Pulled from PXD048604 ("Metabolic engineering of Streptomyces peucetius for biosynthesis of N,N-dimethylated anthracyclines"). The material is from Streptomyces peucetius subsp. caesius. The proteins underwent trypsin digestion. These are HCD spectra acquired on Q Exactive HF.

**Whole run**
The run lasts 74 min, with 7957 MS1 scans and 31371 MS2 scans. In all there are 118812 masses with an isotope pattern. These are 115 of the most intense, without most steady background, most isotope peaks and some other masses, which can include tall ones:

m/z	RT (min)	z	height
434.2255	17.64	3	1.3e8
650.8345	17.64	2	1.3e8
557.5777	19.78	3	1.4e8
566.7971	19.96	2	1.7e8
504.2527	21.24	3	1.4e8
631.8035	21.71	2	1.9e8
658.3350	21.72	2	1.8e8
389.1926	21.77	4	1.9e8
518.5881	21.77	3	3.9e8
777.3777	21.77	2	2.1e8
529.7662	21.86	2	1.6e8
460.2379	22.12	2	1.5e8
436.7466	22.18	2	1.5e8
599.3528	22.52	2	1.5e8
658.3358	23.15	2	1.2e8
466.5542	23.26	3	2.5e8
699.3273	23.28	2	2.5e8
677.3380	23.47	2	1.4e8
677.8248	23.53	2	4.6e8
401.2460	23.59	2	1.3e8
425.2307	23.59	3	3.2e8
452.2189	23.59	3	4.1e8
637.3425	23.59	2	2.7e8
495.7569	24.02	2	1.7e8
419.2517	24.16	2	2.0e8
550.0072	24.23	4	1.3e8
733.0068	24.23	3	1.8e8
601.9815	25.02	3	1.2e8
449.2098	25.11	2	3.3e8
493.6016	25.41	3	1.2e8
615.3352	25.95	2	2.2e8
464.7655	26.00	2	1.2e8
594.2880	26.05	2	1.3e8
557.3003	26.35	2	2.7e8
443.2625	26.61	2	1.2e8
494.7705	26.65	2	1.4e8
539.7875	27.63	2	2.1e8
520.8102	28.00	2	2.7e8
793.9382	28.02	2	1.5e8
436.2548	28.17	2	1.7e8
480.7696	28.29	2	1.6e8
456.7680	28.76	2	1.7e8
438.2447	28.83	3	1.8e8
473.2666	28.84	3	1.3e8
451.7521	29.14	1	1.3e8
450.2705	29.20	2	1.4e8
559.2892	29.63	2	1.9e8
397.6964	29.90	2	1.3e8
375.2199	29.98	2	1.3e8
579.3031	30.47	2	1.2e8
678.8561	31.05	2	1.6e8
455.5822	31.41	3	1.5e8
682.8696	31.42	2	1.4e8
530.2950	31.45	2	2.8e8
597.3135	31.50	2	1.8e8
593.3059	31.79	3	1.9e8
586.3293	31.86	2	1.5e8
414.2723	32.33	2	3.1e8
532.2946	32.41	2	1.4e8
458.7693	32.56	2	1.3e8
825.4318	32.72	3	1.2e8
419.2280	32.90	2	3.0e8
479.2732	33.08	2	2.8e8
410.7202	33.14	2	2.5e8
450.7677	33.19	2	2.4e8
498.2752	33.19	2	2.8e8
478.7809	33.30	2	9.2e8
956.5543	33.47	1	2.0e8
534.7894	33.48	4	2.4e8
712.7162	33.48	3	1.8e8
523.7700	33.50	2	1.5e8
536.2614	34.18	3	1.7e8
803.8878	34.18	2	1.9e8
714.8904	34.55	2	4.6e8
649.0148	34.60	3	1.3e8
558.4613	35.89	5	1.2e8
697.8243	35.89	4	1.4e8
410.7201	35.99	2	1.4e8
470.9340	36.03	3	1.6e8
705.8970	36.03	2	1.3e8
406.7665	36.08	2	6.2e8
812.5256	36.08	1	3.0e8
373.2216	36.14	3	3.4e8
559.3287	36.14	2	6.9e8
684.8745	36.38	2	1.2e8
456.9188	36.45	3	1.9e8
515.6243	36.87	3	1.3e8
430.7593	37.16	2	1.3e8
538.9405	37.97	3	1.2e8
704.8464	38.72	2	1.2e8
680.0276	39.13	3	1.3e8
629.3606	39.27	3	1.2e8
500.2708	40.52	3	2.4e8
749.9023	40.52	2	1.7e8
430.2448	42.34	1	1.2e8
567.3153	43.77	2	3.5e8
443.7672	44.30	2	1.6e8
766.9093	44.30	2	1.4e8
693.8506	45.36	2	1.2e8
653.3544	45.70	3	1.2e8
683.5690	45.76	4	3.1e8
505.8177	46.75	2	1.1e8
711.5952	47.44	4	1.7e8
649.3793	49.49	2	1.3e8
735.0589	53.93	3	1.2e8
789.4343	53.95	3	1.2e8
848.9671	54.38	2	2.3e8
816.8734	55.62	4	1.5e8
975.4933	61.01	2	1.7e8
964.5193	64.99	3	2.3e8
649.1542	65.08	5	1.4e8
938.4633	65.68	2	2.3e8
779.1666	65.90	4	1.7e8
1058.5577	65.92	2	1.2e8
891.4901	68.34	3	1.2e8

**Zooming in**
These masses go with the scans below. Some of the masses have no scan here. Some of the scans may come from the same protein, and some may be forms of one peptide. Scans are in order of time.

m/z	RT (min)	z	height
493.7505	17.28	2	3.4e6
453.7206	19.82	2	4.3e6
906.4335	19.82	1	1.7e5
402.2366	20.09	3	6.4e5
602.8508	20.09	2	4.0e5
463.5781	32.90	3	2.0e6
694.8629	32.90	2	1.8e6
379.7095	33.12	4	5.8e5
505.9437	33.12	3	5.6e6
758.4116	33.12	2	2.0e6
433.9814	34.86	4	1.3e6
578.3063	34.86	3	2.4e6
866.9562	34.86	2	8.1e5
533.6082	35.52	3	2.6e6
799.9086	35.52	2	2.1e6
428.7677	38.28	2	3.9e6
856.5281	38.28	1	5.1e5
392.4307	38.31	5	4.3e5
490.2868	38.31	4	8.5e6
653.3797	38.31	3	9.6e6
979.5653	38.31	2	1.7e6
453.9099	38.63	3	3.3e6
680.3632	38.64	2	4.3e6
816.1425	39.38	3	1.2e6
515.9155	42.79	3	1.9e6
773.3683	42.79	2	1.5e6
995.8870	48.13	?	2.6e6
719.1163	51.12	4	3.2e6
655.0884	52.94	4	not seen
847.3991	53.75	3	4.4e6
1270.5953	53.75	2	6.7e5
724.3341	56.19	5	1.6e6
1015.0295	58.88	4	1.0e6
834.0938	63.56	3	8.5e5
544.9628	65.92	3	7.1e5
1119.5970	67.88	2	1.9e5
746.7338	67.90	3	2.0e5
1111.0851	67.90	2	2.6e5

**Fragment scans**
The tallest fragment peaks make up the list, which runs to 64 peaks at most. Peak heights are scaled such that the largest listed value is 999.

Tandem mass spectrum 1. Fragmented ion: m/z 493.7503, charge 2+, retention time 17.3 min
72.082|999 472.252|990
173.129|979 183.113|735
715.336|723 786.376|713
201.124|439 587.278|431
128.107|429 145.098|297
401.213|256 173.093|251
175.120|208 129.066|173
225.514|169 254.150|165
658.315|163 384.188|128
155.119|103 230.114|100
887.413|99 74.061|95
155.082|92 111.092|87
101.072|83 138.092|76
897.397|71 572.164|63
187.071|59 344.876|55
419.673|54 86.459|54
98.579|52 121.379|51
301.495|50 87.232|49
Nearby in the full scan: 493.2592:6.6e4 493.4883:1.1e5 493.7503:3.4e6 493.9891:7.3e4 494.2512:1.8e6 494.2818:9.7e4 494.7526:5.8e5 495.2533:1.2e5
Possible identities:
- VTAGADAPER - 99%
Peak annotations: 72.082: immonium V, 472.252: y4, 173.129: a2, 183.113: b2-H2O, 715.336: y7, 786.376: y8, 201.124: b2, 587.278: y5, 145.098: int. TA-CO, 401.213: y3, 173.093: int. TA, 175.120: y1, 129.066: int. AG, 254.150: b3-H2O, 658.315: y6, 384.188: y3-NH3, 230.114: int. TAG, 74.061: immonium T, 155.082: int. TA-H2O, 101.072: int. AG-CO, 187.071: int. AD

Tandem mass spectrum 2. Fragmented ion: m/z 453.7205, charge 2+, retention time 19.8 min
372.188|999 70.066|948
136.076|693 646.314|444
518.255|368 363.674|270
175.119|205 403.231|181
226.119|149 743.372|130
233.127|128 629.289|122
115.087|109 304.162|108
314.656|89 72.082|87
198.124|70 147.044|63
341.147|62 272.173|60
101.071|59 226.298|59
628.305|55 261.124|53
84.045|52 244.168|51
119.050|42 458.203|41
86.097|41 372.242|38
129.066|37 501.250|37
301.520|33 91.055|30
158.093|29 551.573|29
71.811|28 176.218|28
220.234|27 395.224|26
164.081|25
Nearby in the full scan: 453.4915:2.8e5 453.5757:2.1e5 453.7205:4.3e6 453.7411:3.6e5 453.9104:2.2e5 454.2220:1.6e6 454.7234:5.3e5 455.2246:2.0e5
Possible identities:
- YPQDVER - 99%
Peak annotations: 372.188: y6^2, 70.066: immonium P, 136.076: immonium Y, 646.314: y5, 518.255: y4, 363.674: y6-NH3^2, 175.119: y1, 403.231: y3, 226.119: int. PQ, 743.372: y6, 233.127: a2, 629.289: y5-NH3, 304.162: y2, 314.656: y5-H2O^2, 72.082: immonium V, 198.124: int. PQ-CO, 341.147: int. PQD, 101.071: immonium Q, 628.305: y5-H2O, 261.124: b2, 84.045: immonium E-H2O, 158.093: y1-NH3

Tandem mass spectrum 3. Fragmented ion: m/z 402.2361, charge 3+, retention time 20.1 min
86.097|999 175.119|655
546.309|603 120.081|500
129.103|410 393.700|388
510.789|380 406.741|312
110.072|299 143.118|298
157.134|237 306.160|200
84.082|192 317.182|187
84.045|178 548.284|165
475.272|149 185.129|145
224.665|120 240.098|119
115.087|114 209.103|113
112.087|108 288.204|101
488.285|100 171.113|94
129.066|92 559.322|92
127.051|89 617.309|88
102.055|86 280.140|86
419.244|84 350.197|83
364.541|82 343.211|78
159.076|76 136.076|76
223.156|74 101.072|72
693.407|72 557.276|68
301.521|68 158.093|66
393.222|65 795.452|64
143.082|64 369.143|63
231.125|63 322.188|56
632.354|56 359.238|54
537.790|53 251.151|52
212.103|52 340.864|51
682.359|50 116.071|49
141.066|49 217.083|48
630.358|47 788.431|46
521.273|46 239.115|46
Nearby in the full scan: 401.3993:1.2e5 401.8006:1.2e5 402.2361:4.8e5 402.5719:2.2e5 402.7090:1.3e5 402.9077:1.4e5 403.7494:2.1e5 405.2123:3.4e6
Possible identities:
- IAAHLAERPAR - 99%
Peak annotations: 86.097: immonium L/I, 175.119: y1, 546.309: y10^2, 510.789: y9^2, 406.741: y7^2, 110.072: immonium H, 157.134: a2, 317.182: y8^3, 84.045: immonium E-H2O, 475.272: y8^2, 185.129: b2, 115.087: int. AA-CO, 209.103: int. AH, 112.087: immonium R-NH3, 102.055: immonium E, 280.140: int. AAH, 350.197: y6^2, 364.541: y10^3, 343.211: y3, 223.156: int. HL-CO, 158.093: y1-NH3, 393.222: b4, 795.452: y7-NH3, 143.082: int. AA, 322.188: int. AHL, 537.790: y10-NH3^2, 251.151: int. HL, 340.864: y9^3, 682.359: y6-NH3

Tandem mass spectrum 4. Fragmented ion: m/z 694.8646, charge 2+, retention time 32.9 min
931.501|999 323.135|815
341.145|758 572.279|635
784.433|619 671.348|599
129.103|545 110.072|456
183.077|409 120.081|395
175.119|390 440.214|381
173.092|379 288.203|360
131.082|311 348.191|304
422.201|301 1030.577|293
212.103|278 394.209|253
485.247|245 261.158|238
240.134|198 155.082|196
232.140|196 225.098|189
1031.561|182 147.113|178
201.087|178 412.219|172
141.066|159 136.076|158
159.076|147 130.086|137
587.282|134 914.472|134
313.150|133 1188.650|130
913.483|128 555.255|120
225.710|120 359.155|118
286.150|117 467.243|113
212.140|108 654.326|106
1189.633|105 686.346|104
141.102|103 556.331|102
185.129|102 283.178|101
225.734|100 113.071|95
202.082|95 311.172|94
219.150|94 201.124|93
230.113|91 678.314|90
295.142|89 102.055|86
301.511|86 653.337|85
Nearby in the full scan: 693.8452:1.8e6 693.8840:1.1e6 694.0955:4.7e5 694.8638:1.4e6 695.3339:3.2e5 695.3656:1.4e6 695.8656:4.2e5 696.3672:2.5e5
Possible identities:
- EAGTVFLVSHSNK - 99%
Peak annotations: 931.501: y8, 341.145: b4-H2O, 572.279: y5, 784.433: y7, 671.348: y6, 129.103: y1-H2O, 110.072: immonium H, 183.077: b2-H2O, 120.081: immonium F, 440.214: b5-H2O, 173.092: a2, 131.082: int. GT-CO, 348.191: y3, 1030.577: y9, 485.247: y4, 261.158: y2, 225.098: int. SH, 147.113: y1, 201.087: b2, 141.066: int. GT-H2O, 159.076: int. GT, 130.086: y1-NH3, 587.282: b6-H2O, 914.472: y8-NH3, 1188.650: y11, 913.483: y8-H2O, 555.255: y5-NH3, 359.155: b4, 467.243: y4-H2O, 654.326: y6-NH3, 686.346: p-NH3^2, 202.082: int. SN, 201.124: int. TV, 230.113: a3, 102.055: a1, 653.337: y6-H2O

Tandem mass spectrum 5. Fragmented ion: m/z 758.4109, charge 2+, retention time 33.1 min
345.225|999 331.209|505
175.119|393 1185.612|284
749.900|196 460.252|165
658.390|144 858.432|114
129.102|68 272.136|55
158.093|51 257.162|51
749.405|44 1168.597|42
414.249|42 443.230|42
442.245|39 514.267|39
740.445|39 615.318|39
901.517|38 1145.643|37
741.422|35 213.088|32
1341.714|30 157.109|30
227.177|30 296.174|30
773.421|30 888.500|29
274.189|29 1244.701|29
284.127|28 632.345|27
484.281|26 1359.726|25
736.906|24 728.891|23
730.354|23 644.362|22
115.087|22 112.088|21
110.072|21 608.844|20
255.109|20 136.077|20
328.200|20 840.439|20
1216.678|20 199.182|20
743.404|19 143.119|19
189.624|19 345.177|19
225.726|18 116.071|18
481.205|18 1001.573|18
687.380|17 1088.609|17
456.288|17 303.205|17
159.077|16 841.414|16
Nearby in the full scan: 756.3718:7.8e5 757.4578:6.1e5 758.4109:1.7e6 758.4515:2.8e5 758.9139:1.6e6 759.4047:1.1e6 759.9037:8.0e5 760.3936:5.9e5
Possible identities:
- RDITEKDVLDGVR - 99%
Peak annotations: 331.209: y3, 175.119: y1, 1185.612: b10, 749.900: p-NH3^2, 658.390: y6, 858.432: b7, 272.136: b2, 158.093: y1-NH3, 257.162: y2-NH3, 749.405: p-H2O^2, 1168.597: b10-NH3, 615.318: b5, 901.517: y8, 1341.714: b12, 157.109: y1-H2O, 773.421: y7, 274.189: y2, 1244.701: y11, 1359.726: y12, 112.088: immonium R-NH3, 255.109: b2-NH3, 743.404: b6, 841.414: b7-NH3

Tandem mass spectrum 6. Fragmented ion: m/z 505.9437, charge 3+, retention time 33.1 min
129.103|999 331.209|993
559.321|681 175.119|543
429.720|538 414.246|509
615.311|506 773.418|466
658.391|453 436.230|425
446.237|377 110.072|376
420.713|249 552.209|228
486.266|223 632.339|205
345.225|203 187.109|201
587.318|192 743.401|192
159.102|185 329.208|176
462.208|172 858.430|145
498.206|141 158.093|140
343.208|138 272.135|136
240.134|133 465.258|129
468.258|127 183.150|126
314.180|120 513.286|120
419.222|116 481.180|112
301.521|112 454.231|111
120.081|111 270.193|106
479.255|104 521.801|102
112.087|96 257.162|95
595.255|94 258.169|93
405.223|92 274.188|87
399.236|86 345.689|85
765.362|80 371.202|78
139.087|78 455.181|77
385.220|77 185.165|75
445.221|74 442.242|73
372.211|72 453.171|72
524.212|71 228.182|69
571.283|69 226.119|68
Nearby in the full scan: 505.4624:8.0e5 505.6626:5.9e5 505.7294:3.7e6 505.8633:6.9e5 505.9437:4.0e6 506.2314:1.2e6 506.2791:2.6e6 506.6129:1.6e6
Same neutral mass as scan 5, at another charge and at about the same time. The peaks in common include that scan's b5, b6, b7, y1, y2, y3, y6 and y7.
Possible identities:
- RDITEKDVLDGVR - 99%
Peak annotations: 331.209: y3, 559.321: y5, 175.119: y1, 429.720: b7^2, 615.311: b5, 773.418: y7, 658.391: y6, 446.237: y4, 420.713: b7-H2O^2, 486.266: b4, 587.318: a5, 743.401: b6, 858.430: b7, 158.093: y1-NH3, 272.135: b2, 468.258: b4-H2O, 314.180: y3-NH3, 479.255: b8^2, 112.087: immonium R-NH3, 257.162: y2-NH3, 274.188: y2, 385.220: b3, 372.211: b6^2

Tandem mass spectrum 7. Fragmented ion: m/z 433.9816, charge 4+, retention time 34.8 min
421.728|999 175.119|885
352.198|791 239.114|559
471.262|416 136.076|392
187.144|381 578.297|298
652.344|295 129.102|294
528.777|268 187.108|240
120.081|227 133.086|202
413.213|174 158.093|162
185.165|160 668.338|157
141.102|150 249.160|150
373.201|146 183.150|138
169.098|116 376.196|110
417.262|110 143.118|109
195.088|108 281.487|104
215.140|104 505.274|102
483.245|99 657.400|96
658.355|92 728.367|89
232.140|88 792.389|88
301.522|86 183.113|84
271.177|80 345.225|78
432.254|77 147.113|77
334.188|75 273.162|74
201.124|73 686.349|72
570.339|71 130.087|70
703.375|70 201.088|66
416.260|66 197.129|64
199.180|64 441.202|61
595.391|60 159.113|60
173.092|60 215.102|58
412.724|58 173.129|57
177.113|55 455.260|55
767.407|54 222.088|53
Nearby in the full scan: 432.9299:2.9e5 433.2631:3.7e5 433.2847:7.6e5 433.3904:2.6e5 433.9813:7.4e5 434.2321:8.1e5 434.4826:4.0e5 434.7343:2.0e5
Possible identities:
- THLPEVDVPAERVDR - 99%
Peak annotations: 421.728: y7^2, 175.119: y1, 352.198: b3, 239.114: b2, 471.262: y8^2, 578.297: b5, 528.777: y9^2, 187.108: int. VD-CO, 413.213: y7-NH3^2, 158.093: y1-NH3, 668.338: int. PAERVD, 141.102: int. PA-CO, 373.201: y6^2, 169.098: int. PA, 281.487: y7^3, 728.367: y6-NH3, 792.389: b7, 334.188: b3-H2O, 273.162: y4^2, 201.088: int. AE, 197.129: int. VP, 441.202: int. PEVD, 173.092: int. AE-CO, 215.102: int. VD, 412.724: y7-H2O^2

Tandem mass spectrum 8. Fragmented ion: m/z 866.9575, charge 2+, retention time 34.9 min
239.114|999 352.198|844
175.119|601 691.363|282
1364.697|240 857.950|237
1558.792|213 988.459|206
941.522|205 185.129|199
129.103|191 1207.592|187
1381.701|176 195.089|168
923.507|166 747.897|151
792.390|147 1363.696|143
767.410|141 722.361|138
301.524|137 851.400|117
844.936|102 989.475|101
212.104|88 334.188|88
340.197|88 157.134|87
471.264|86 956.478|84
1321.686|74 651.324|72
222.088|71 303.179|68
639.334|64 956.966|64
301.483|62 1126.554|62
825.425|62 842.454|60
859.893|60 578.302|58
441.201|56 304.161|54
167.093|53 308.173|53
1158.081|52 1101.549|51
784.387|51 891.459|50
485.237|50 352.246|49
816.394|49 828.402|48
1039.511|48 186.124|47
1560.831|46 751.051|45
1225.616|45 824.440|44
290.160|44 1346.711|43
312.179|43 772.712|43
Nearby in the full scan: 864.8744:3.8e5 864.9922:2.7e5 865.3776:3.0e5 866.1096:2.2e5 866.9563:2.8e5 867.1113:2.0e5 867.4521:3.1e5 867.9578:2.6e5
Same neutral mass as scan 7, in a different charge state and at about the same time. Shared peaks include that scan's b2, b3, b5, b7, y1 and y8^2.
Possible identities:
- THLPEVDVPAERVDR - 90%
Peak annotations: 239.114: b2, 352.198: b3, 175.119: y1, 691.363: y12^2, 1364.697: y12-NH3, 857.950: p-H2O^2, 1558.792: b14, 941.522: y8, 1381.701: y12, 923.507: y8-H2O, 747.897: y13^2, 792.390: b7, 1363.696: y12-H2O, 334.188: b3-H2O, 471.264: y8^2, 825.425: y7-NH3, 842.454: y7, 578.302: b5, 441.201: int. PEVD, 891.459: b8, 1039.511: y9-NH3, 824.440: y7-H2O

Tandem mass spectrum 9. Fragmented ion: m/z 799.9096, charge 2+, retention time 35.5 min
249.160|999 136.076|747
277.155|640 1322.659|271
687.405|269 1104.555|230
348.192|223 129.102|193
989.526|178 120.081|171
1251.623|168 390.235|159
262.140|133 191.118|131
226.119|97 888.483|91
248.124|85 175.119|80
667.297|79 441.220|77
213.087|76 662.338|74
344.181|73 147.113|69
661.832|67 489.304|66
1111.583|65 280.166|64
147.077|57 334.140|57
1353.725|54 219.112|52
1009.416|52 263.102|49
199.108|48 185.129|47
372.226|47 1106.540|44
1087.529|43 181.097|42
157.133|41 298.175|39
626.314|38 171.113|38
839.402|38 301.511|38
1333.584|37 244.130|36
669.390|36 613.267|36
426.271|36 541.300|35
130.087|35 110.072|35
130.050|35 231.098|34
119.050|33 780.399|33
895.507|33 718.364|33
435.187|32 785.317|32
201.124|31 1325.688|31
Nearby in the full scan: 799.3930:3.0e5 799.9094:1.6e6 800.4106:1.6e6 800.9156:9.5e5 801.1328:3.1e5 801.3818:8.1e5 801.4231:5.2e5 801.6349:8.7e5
Possible identities:
- YLAFDTSNPTVKDK - 99%
Peak annotations: 249.160: a2, 136.076: immonium Y, 277.155: b2, 1322.659: y12, 687.405: y6, 1104.555: y10, 348.192: b3, 129.102: y1-H2O, 989.526: y9, 120.081: immonium F, 1251.623: y11, 390.235: y3, 262.140: y2, 191.118: int. AF-CO, 888.483: y8, 662.338: y12^2 13C, 147.113: y1, 661.832: y12^2, 489.304: y4, 280.166: int. PTV-H2O, 334.140: int. AFD, 219.112: int. AF, 263.102: int. FD, 199.108: int. PT, 185.129: int. LA, 372.226: y3-H2O, 1087.529: y10-NH3, 181.097: int. PT-H2O, 157.133: int. LA-CO, 298.175: int. PTV, 626.314: y11^2, 171.113: int. PT-CO, 244.130: y2-H2O, 669.390: y6-H2O, 426.271: int. PTVK, 541.300: int. PTVKD, 130.087: y1-NH3, 435.187: int. AFDT, 201.124: int. TV

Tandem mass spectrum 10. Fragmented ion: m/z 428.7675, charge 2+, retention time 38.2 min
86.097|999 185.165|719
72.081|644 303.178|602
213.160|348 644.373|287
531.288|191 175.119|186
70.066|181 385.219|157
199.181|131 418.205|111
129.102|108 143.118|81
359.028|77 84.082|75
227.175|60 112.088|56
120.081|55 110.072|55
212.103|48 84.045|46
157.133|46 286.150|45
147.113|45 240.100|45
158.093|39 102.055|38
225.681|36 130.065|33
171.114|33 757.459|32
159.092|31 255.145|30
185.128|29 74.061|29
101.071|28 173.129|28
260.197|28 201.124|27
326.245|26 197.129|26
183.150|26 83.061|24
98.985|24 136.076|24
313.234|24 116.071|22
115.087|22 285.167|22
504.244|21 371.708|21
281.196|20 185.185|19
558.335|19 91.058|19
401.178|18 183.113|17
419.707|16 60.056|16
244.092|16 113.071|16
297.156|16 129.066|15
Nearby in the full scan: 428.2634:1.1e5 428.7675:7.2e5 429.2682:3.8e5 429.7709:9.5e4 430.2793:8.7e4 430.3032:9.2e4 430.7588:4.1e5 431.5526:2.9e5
Possible identities:
- VLLLDQR - 99%
Peak annotations: 86.097: immonium L/I, 185.165: a2, 72.081: immonium V, 303.178: y2, 213.160: b2, 644.373: y5, 531.288: y4, 175.119: y1, 199.181: int. LL-CO, 418.205: y3, 227.175: int. LL, 112.088: immonium R-NH3, 84.045: immonium Q-NH3, 286.150: y2-NH3, 158.093: y1-NH3, 757.459: y6, 101.071: immonium Q, 326.245: b3, 285.167: y2-H2O, 401.178: y3-NH3, 244.092: int. DQ

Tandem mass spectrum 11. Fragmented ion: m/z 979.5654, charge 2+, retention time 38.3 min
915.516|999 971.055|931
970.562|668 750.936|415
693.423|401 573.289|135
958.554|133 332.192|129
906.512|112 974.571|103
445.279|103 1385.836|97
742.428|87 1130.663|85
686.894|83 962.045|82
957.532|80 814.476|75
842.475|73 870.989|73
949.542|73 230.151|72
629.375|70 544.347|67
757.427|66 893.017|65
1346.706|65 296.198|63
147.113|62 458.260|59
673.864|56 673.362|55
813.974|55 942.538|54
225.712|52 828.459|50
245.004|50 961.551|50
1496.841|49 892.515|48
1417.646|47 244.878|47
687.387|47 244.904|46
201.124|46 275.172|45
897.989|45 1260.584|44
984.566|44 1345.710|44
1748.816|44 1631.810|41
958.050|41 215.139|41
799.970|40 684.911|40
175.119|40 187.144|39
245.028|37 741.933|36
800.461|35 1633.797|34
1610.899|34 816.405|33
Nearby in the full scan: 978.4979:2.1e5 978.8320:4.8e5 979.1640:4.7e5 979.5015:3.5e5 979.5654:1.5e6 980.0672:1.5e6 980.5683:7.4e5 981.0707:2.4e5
Possible identities:
- KLTDDVRRPYAVVLGGAK - 99%
Peak annotations: 915.516: y17^2, 971.055: p-NH3^2, 970.562: p-H2O^2, 750.936: y14^2, 693.423: y13^2, 573.289: b5, 332.192: y4, 906.512: b17^2, 974.571: y10, 445.279: y5, 1385.836: y13, 742.428: y14-NH3^2, 1130.663: y11, 957.532: y10-NH3, 814.476: b14^2 13C, 842.475: b15^2, 870.989: b16^2, 544.347: y6, 757.427: b13^2, 147.113: y1, 458.260: b4, 813.974: b14^2, 828.459: b7, 1496.841: b13-NH3, 201.124: y2-NH3, 275.172: y3, 897.989: b17-NH3^2, 984.566: b8, 215.139: int. LT, 684.911: y13-NH3^2, 187.144: int. LT-CO, 741.933: y14-H2O^2, 800.461: a7

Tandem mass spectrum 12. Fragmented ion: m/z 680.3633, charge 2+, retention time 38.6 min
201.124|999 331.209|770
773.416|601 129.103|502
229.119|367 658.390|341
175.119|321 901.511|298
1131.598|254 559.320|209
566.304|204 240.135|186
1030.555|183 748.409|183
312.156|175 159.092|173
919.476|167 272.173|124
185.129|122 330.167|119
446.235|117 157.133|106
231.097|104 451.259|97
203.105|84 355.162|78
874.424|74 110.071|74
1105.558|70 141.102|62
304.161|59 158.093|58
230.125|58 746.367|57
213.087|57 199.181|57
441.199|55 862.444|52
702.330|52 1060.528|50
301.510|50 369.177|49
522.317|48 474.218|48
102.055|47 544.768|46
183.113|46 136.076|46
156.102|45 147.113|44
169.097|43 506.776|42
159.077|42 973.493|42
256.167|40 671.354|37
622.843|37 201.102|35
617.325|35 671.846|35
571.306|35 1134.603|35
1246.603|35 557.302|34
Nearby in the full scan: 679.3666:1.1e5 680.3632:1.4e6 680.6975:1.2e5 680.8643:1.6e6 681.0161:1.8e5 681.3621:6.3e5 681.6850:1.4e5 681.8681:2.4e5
Against scan 5, this peptide measures about 156.10 Da lighter. Shared peaks include that scan's y1, y3, y6, y7 and y8. Moved by the same mass: scan 5's b7 to 702.330 (b6 here).
Possible identities:
- DITEKDVLDGVR - 99%
Peak annotations: 201.124: a2, 331.209: y3, 773.416: y7, 229.119: b2, 658.390: y6, 175.119: y1, 901.511: y8, 1131.598: y10, 559.320: y5, 566.304: y10^2, 1030.555: y9, 312.156: b3-H2O, 330.167: b3, 446.235: y4, 231.097: int. TE, 451.259: y8^2, 203.105: int. TE-CO, 158.093: y1-NH3, 213.087: int. TE-H2O, 441.199: b4-H2O, 702.330: b6, 474.218: int. TEKD, 102.055: immonium E, 506.776: y9-H2O^2, 671.354: p-H2O^2, 622.843: y11^2, 671.846: p-NH3^2, 557.302: y10-H2O^2
Probably mixed in: IDASVQELAEER, 2+, precursor 680.34. Ions: 304.161: y2, 617.325: y5, 746.367: y6, 874.424: y7, 973.493: y8, 1060.528: y9

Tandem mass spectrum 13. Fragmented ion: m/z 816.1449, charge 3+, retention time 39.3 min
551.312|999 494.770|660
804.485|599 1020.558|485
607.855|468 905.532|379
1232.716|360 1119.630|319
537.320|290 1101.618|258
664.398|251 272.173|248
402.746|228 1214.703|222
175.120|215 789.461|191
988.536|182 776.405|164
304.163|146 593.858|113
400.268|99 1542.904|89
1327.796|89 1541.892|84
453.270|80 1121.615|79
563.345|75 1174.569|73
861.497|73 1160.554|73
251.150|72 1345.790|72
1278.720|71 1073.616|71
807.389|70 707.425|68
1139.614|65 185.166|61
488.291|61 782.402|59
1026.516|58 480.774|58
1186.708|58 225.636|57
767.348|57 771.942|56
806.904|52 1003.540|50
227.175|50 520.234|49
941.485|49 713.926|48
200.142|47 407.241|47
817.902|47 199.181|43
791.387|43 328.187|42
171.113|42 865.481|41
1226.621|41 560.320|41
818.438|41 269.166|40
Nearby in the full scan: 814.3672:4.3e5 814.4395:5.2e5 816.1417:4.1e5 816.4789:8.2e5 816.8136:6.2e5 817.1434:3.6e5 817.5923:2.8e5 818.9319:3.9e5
Possible identities:
- GIVHRPEAQLILVDTPGLHKPR - 99%
Peak annotations: 551.312: b10^2, 494.770: b9^2, 804.485: y7, 1020.558: y9, 607.855: b11^2, 905.532: y8, 1232.716: y11, 1119.630: y10, 537.320: y4, 1101.618: b10, 664.398: b12^2, 272.173: y2, 402.746: y7^2, 1214.703: b11, 175.120: y1, 988.536: b9, 400.268: y3, 1542.904: b14 13C, 1327.796: b12, 1541.892: b14, 453.270: y8^2, 563.345: b5, 861.497: b16-H2O^2, 251.150: int. LH, 1345.790: y12, 1073.616: a10, 707.425: y6, 1186.708: a11, 1003.540: y9-NH3, 227.175: int. LI, 713.926: b13^2, 407.241: b4, 199.181: int. LI-CO, 328.187: int. LVD, 171.113: b2, 560.320: y10^2, 269.166: y4^2

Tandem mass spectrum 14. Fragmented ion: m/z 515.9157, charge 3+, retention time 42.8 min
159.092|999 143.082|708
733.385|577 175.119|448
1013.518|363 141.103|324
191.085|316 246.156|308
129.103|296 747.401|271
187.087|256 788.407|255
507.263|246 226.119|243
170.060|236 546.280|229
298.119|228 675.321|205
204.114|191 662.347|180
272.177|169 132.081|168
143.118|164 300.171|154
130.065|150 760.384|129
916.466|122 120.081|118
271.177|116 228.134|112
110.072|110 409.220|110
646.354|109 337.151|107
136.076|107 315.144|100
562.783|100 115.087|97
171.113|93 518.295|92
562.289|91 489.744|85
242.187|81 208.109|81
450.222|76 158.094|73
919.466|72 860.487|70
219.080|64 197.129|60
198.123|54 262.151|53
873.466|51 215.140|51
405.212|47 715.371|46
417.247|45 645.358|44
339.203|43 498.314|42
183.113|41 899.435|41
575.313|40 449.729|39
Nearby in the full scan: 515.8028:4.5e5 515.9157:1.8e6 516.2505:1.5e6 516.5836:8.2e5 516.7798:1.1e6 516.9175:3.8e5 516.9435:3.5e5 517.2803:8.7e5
Possible identities:
- SMWQPQIEHFSR - 99%
Peak annotations: 159.092: immonium W, 175.119: y1, 1013.518: y8, 191.085: a2, 788.407: y6, 507.263: y8^2, 546.280: y4, 675.321: y5, 916.466: y7, 120.081: immonium F, 110.072: immonium H, 409.220: y3, 562.783: y9-NH3^2, 562.289: y9-H2O^2, 450.222: y7-NH3^2, 158.094: y1-NH3, 219.080: b2, 262.151: y2, 339.203: int. PQI, 899.435: y7-NH3, 449.729: y7-H2O^2
Probably mixed in: GLITQLTER, 2+, precursor 515.80. Ions: 171.113: b2, 405.212: y3, 518.295: y4, 646.354: y5, 747.401: y6, 860.487: y7

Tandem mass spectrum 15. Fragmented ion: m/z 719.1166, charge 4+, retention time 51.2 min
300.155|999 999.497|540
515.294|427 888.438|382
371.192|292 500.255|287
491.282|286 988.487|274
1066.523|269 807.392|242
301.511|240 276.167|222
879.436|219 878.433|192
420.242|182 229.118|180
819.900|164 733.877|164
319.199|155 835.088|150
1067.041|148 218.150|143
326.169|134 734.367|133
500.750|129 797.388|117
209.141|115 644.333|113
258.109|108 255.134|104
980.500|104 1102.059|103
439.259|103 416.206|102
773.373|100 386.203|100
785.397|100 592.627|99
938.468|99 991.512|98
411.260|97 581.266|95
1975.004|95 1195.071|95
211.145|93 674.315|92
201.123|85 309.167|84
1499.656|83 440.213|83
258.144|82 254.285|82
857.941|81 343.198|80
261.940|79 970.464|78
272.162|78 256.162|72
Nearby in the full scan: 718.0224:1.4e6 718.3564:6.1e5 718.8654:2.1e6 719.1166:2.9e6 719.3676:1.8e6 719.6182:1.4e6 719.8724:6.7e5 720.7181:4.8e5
Possible identities:
- ALDALADAGVTVHGDERVLEYADATTAK picked at isotope +1 - 99%
Peak annotations: 300.155: b3, 888.438: y16^2, 371.192: b4, 491.282: y5, 988.487: y18^2, 1066.523: y20^2, 879.436: y16-H2O^2, 420.242: y4, 229.118: int. LD, 819.900: y15^2, 733.877: y13^2, 319.199: y3, 218.150: y2, 258.109: int. ADA, 980.500: b11-H2O, 1102.059: y21^2, 773.373: y22^3, 592.627: y16^3, 1195.071: y23^2, 201.123: y2-NH3, 258.144: int. GVT, 343.198: a4, 272.162: a3

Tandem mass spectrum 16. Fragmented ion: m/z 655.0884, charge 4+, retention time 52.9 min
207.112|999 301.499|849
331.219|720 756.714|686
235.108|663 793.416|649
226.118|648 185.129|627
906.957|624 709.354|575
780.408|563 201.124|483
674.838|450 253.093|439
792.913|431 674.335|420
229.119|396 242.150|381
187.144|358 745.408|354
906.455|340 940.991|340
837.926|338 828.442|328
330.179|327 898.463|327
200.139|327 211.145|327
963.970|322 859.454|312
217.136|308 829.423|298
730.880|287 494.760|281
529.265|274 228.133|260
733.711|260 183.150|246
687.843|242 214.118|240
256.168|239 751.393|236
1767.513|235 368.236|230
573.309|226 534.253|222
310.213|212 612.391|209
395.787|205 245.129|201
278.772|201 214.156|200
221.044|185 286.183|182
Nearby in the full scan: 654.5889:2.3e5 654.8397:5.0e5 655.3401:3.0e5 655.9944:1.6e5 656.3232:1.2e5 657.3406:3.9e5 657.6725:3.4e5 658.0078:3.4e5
Possible identities:
- FSIAAAKDHDVLMIDEALATGDRR picked at isotope +2 - 90%
Peak annotations: 207.112: a2, 331.219: y2, 756.714: y21^3, 235.108: b2, 906.957: y16^2 13C, 709.354: y19^3, 780.408: y14^2, 674.838: y12^2 13C, 674.335: y12^2, 906.455: y16^2, 837.926: y15^2, 330.179: y9^3, 963.970: y17^2, 730.880: y13^2, 494.760: y9^2, 214.118: int. AAA

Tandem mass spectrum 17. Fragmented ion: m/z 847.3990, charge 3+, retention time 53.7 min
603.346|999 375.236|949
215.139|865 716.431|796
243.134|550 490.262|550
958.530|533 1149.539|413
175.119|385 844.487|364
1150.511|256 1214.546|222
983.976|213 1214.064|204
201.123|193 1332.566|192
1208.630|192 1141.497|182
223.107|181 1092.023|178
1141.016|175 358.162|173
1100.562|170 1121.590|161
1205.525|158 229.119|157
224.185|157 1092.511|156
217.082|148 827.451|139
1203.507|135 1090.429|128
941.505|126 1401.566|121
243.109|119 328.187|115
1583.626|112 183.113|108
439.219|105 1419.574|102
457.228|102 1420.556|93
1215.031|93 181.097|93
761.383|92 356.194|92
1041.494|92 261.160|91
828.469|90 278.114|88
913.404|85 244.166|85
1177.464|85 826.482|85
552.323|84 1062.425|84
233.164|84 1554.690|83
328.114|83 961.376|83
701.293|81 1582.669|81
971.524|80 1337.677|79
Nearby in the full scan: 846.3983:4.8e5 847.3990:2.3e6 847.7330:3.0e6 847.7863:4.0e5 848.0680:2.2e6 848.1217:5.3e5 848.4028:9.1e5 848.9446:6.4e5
Possible identities:
- IEDTDAARDSEESYNQLLDSLR - 99%
Peak annotations: 603.346: y5, 375.236: y3, 215.139: a2, 716.431: y6, 243.134: b2, 490.262: y4, 958.530: y8, 1149.539: y20^2, 175.119: y1, 844.487: y7, 983.976: y17^2, 1214.064: y21^2, 201.123: int. SL, 1332.566: b12, 1208.630: y10, 1092.023: y19^2, 1141.016: y20-NH3^2, 358.162: b3, 1121.590: y9, 1205.525: y21-NH3^2, 229.119: int. LD, 217.082: int. DT, 827.451: y7-NH3, 1203.507: b11, 941.505: y8-NH3, 1401.566: b13-H2O, 243.109: int. NQ, 183.113: int. SL-H2O, 1419.574: b13, 356.194: int. NQL, 1041.494: y18^2, 278.114: int. YN, 826.482: y7-H2O, 701.293: b13-H2O^2, 1582.669: b14, 1337.677: y11

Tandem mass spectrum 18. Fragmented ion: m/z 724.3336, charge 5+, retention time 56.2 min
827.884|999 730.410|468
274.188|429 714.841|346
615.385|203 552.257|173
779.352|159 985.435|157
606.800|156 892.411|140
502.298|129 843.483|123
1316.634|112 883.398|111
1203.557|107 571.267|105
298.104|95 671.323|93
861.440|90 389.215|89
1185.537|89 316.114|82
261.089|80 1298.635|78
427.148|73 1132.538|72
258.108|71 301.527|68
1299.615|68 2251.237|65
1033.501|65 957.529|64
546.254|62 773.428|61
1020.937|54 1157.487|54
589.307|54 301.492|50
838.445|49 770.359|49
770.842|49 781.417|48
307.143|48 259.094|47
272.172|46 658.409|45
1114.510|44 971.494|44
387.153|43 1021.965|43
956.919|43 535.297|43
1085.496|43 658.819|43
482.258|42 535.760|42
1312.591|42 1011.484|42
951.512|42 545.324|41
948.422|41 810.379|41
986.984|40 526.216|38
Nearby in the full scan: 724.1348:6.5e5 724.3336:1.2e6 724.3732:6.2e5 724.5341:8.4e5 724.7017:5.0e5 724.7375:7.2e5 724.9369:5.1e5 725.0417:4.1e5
Possible identities: no peptide assigned

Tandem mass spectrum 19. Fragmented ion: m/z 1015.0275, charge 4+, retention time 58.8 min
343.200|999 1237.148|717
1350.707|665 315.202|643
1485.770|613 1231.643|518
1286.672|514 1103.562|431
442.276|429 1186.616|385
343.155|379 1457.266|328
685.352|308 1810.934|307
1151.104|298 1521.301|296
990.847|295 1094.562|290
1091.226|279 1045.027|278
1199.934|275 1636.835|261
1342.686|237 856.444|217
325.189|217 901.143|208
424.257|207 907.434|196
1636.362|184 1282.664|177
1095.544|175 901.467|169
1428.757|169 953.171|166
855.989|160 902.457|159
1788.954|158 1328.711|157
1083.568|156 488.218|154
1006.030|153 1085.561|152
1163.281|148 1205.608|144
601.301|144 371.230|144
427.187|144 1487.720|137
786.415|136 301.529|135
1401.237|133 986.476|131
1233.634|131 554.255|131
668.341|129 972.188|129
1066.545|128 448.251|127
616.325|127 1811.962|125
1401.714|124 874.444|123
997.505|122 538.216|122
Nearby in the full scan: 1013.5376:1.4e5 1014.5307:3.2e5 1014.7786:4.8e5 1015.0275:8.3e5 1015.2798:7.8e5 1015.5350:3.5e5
Possible identities: unassigned

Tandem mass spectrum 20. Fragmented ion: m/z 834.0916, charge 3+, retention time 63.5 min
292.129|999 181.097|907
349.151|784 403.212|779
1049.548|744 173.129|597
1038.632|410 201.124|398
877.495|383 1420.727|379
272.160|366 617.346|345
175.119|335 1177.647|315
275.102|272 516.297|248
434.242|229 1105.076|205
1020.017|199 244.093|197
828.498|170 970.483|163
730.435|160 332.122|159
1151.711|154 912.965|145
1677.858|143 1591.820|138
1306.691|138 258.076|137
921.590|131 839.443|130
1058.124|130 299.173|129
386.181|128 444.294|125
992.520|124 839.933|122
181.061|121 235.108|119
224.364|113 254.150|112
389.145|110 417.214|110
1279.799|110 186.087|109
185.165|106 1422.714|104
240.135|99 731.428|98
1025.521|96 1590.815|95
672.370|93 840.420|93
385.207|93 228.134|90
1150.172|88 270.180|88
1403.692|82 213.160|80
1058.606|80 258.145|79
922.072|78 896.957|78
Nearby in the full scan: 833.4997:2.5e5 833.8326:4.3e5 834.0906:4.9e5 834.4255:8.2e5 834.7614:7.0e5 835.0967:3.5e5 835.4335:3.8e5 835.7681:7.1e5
Possible identities:
- YQGIVDFSGINEKGDFITLPMR - 99%
Peak annotations: 292.129: b2, 349.151: b3, 403.212: y3, 1049.548: y9, 877.495: y7, 1420.727: y12, 617.346: y5, 175.119: y1, 1177.647: y10, 275.102: b2-NH3, 516.297: y4, 1105.076: y20^2, 1020.017: y18^2, 244.093: int. NE, 970.483: y17^2, 730.435: y6, 332.122: b3-NH3, 912.965: y16^2, 1677.858: y15, 1591.820: y14 13C, 1306.691: y11, 839.443: y15^2, 299.173: int. QGI, 386.181: y3-NH3, 992.520: y8, 235.108: int. FS, 186.087: int. QG, 185.165: int. IV-CO, 240.135: int. EK-H2O, 1590.815: y14, 385.207: int. GIVD, 228.134: int. IN, 270.180: int. GIV, 1403.692: y12-NH3, 213.160: int. IV, 258.145: int. EK
Probably mixed in: TVALSADPTLHLKLPLPTATLGLR, 3+, precursor 833.50. Ions: 201.124: b2, 272.160: b3, 828.498: y8, 1038.632: y10, 1151.711: y11

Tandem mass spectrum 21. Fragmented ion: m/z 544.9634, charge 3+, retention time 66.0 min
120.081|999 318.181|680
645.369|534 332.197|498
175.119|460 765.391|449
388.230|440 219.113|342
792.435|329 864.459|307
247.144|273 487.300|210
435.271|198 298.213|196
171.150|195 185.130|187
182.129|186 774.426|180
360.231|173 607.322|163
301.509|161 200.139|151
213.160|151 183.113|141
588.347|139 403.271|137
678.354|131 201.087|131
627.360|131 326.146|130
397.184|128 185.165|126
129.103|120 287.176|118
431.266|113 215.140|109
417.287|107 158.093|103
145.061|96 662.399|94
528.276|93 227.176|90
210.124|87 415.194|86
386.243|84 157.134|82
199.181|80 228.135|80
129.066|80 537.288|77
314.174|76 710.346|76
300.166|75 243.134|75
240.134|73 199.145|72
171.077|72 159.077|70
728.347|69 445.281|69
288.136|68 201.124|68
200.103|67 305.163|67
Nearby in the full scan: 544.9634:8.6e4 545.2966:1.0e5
Possible identities:
- SGAGAAIAELFGTVAAAR - 99%
Peak annotations: 120.081: immonium F, 318.181: int. LFG, 645.369: y7, 175.119: y1, 388.230: y4, 792.435: y8, 487.300: y5, 774.426: y8-H2O, 588.347: y6, 627.360: y7-H2O, 326.146: b5-H2O, 397.184: b6-H2O, 158.093: y1-NH3, 145.061: b2, 528.276: b7, 415.194: b6, 314.174: int. IAE, 710.346: b9-H2O, 300.166: y3-NH3, 200.103: int. AGA

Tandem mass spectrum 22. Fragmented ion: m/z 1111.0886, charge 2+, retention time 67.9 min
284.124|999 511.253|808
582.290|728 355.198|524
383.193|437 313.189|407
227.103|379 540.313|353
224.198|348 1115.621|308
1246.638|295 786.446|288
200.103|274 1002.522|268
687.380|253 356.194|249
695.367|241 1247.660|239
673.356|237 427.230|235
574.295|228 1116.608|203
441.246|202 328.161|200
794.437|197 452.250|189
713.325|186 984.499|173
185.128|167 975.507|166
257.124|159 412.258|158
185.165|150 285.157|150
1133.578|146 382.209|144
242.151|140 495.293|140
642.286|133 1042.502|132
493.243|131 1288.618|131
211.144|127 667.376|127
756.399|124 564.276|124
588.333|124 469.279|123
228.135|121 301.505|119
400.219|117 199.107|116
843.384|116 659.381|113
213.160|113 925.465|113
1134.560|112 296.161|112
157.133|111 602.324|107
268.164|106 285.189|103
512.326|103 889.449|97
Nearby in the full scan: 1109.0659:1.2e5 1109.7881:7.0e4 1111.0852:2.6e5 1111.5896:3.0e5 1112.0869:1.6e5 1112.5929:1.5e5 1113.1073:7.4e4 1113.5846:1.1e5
Possible identities:
- IAGAQVFVSEIMPEGVQALVY - 99%
Peak annotations: 284.124: int. PEG, 511.253: int. PEGVQ, 582.290: int. PEGVQA, 383.193: int. PEGV, 313.189: b4, 540.313: b6, 1115.621: b11, 1246.638: b12, 786.446: b8, 200.103: int. AGA, 1002.522: b10, 687.380: b7, 356.194: int. GAQV, 441.246: b5, 328.161: int. AGAQ, 984.499: b10-H2O, 185.128: b2, 975.507: y9, 257.124: int. GAQ, 285.157: int. GVQ, 242.151: b3, 659.381: a7, 157.133: a2, 285.189: a4

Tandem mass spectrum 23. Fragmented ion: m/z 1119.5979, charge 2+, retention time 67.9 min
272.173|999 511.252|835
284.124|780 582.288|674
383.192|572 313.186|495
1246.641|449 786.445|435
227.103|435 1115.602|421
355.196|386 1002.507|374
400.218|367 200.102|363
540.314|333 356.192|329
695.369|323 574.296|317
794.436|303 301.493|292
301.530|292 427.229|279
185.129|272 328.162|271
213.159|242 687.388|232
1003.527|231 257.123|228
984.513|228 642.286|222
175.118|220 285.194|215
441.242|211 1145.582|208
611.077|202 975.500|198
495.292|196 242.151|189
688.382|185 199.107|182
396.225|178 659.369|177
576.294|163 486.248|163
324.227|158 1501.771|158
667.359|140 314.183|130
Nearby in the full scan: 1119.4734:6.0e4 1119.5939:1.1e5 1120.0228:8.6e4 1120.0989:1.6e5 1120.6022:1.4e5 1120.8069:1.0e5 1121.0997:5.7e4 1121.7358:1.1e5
Possible identities:
- IAGAQVFVSEIM(ox)PEGVQALVY picked at isotope +1 - 90%
Peak annotations: 511.252: int. PEGVQ, 284.124: int. PEG, 582.288: int. PEGVQA, 383.192: int. PEGV, 313.186: b4, 786.445: b8, 1115.602: b11, 1002.507: b10, 200.102: int. AGA, 540.314: b6, 356.192: int. GAQV, 185.129: b2, 328.162: int. AGAQ, 687.388: b7, 257.123: int. GAQ, 984.513: b10-H2O, 441.242: b5, 975.500: y9, 242.151: b3, 576.294: y5-NH3

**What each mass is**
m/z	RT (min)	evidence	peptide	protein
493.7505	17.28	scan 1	VTAGADAPER	DsrE family protein (A0ABY6I8G5)
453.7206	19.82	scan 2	YPQDVER	Alpha/beta hydrolase (A0ABY6IGB5)
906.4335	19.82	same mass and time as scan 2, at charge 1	YPQDVER	Alpha/beta hydrolase (A0ABY6IGB5)
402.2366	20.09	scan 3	IAAHLAERPAR	Alpha/beta hydrolase (A0ABY6IGB5)
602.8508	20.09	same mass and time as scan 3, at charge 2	IAAHLAERPAR	Alpha/beta hydrolase (A0ABY6IGB5)
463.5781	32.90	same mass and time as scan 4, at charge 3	EAGTVFLVSHSNK	ABC transporter ATP-binding protein (A0ABY6IJ83)
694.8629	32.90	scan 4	EAGTVFLVSHSNK	ABC transporter ATP-binding protein (A0ABY6IJ83)
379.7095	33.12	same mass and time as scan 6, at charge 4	RDITEKDVLDGVR	DsrE family protein (A0ABY6I8G5)
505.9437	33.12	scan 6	RDITEKDVLDGVR	DsrE family protein (A0ABY6I8G5)
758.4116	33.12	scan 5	RDITEKDVLDGVR	DsrE family protein (A0ABY6I8G5)
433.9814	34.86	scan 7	THLPEVDVPAERVDR	-
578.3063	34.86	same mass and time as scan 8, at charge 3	THLPEVDVPAERVDR	-
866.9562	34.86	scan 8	THLPEVDVPAERVDR	-
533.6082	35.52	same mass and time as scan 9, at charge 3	YLAFDTSNPTVKDK	-
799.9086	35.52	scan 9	YLAFDTSNPTVKDK	-
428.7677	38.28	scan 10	VLLLDQR	Alpha/beta hydrolase (A0ABY6IGB5)
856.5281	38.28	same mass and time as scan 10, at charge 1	VLLLDQR	Alpha/beta hydrolase (A0ABY6IGB5)
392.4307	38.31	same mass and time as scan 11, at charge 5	KLTDDVRRPYAVVLGGAK	-
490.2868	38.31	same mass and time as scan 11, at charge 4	KLTDDVRRPYAVVLGGAK	-
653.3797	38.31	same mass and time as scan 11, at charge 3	KLTDDVRRPYAVVLGGAK	-
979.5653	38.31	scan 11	KLTDDVRRPYAVVLGGAK	-
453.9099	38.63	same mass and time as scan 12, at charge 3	DITEKDVLDGVR	DsrE family protein (A0ABY6I8G5)
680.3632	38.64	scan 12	DITEKDVLDGVR	DsrE family protein (A0ABY6I8G5)
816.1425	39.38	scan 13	GIVHRPEAQLILVDTPGLHKPR	-
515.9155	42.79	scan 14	SMWQPQIEHFSR	-
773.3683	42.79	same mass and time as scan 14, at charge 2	SMWQPQIEHFSR	-
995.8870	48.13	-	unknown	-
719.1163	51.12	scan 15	ALDALADAGVTVHGDERVLEYADATTAK picked at isotope +1	-
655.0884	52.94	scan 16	FSIAAAKDHDVLMIDEALATGDRR picked at isotope +2	ABC transporter ATP-binding protein (A0ABY6IJ83)
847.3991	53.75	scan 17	IEDTDAARDSEESYNQLLDSLR	-
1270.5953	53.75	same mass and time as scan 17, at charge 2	IEDTDAARDSEESYNQLLDSLR	-
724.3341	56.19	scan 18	unknown	-
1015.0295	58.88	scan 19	unknown	-
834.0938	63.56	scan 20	YQGIVDFSGINEKGDFITLPMR	ABC transporter ATP-binding protein (A0ABY6IJ83)
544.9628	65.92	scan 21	SGAGAAIAELFGTVAAAR	-
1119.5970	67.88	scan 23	IAGAQVFVSEIM(ox)PEGVQALVY picked at isotope +1	DsrE family protein (A0ABY6I8G5)
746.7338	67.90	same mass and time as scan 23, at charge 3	IAGAQVFVSEIM(ox)PEGVQALVY picked at isotope +1	DsrE family protein (A0ABY6I8G5)
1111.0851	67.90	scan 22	IAGAQVFVSEIMPEGVQALVY	DsrE family protein (A0ABY6I8G5)

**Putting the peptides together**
- Scans 1, 5, 6, 12, 22 and 23: 4 peptides of DsrE family protein (OGH68_16870, A0ABY6I8G5). These scans cover residues 9-18 and 87-120 of its 120 residues.
- Scans 2, 3 and 10: 3 peptides of Alpha/beta hydrolase (OGH68_34440, A0ABY6IGB5). These scans cover residues 80-86, 198-204 and 208-218 of its 432 residues.
- Scans 4, 16 and 20: 3 peptides of ABC transporter ATP-binding protein (OGH68_32830, A0ABY6IJ83). These scans cover residues 145-166, 178-201 and 216-228 of its 264 residues.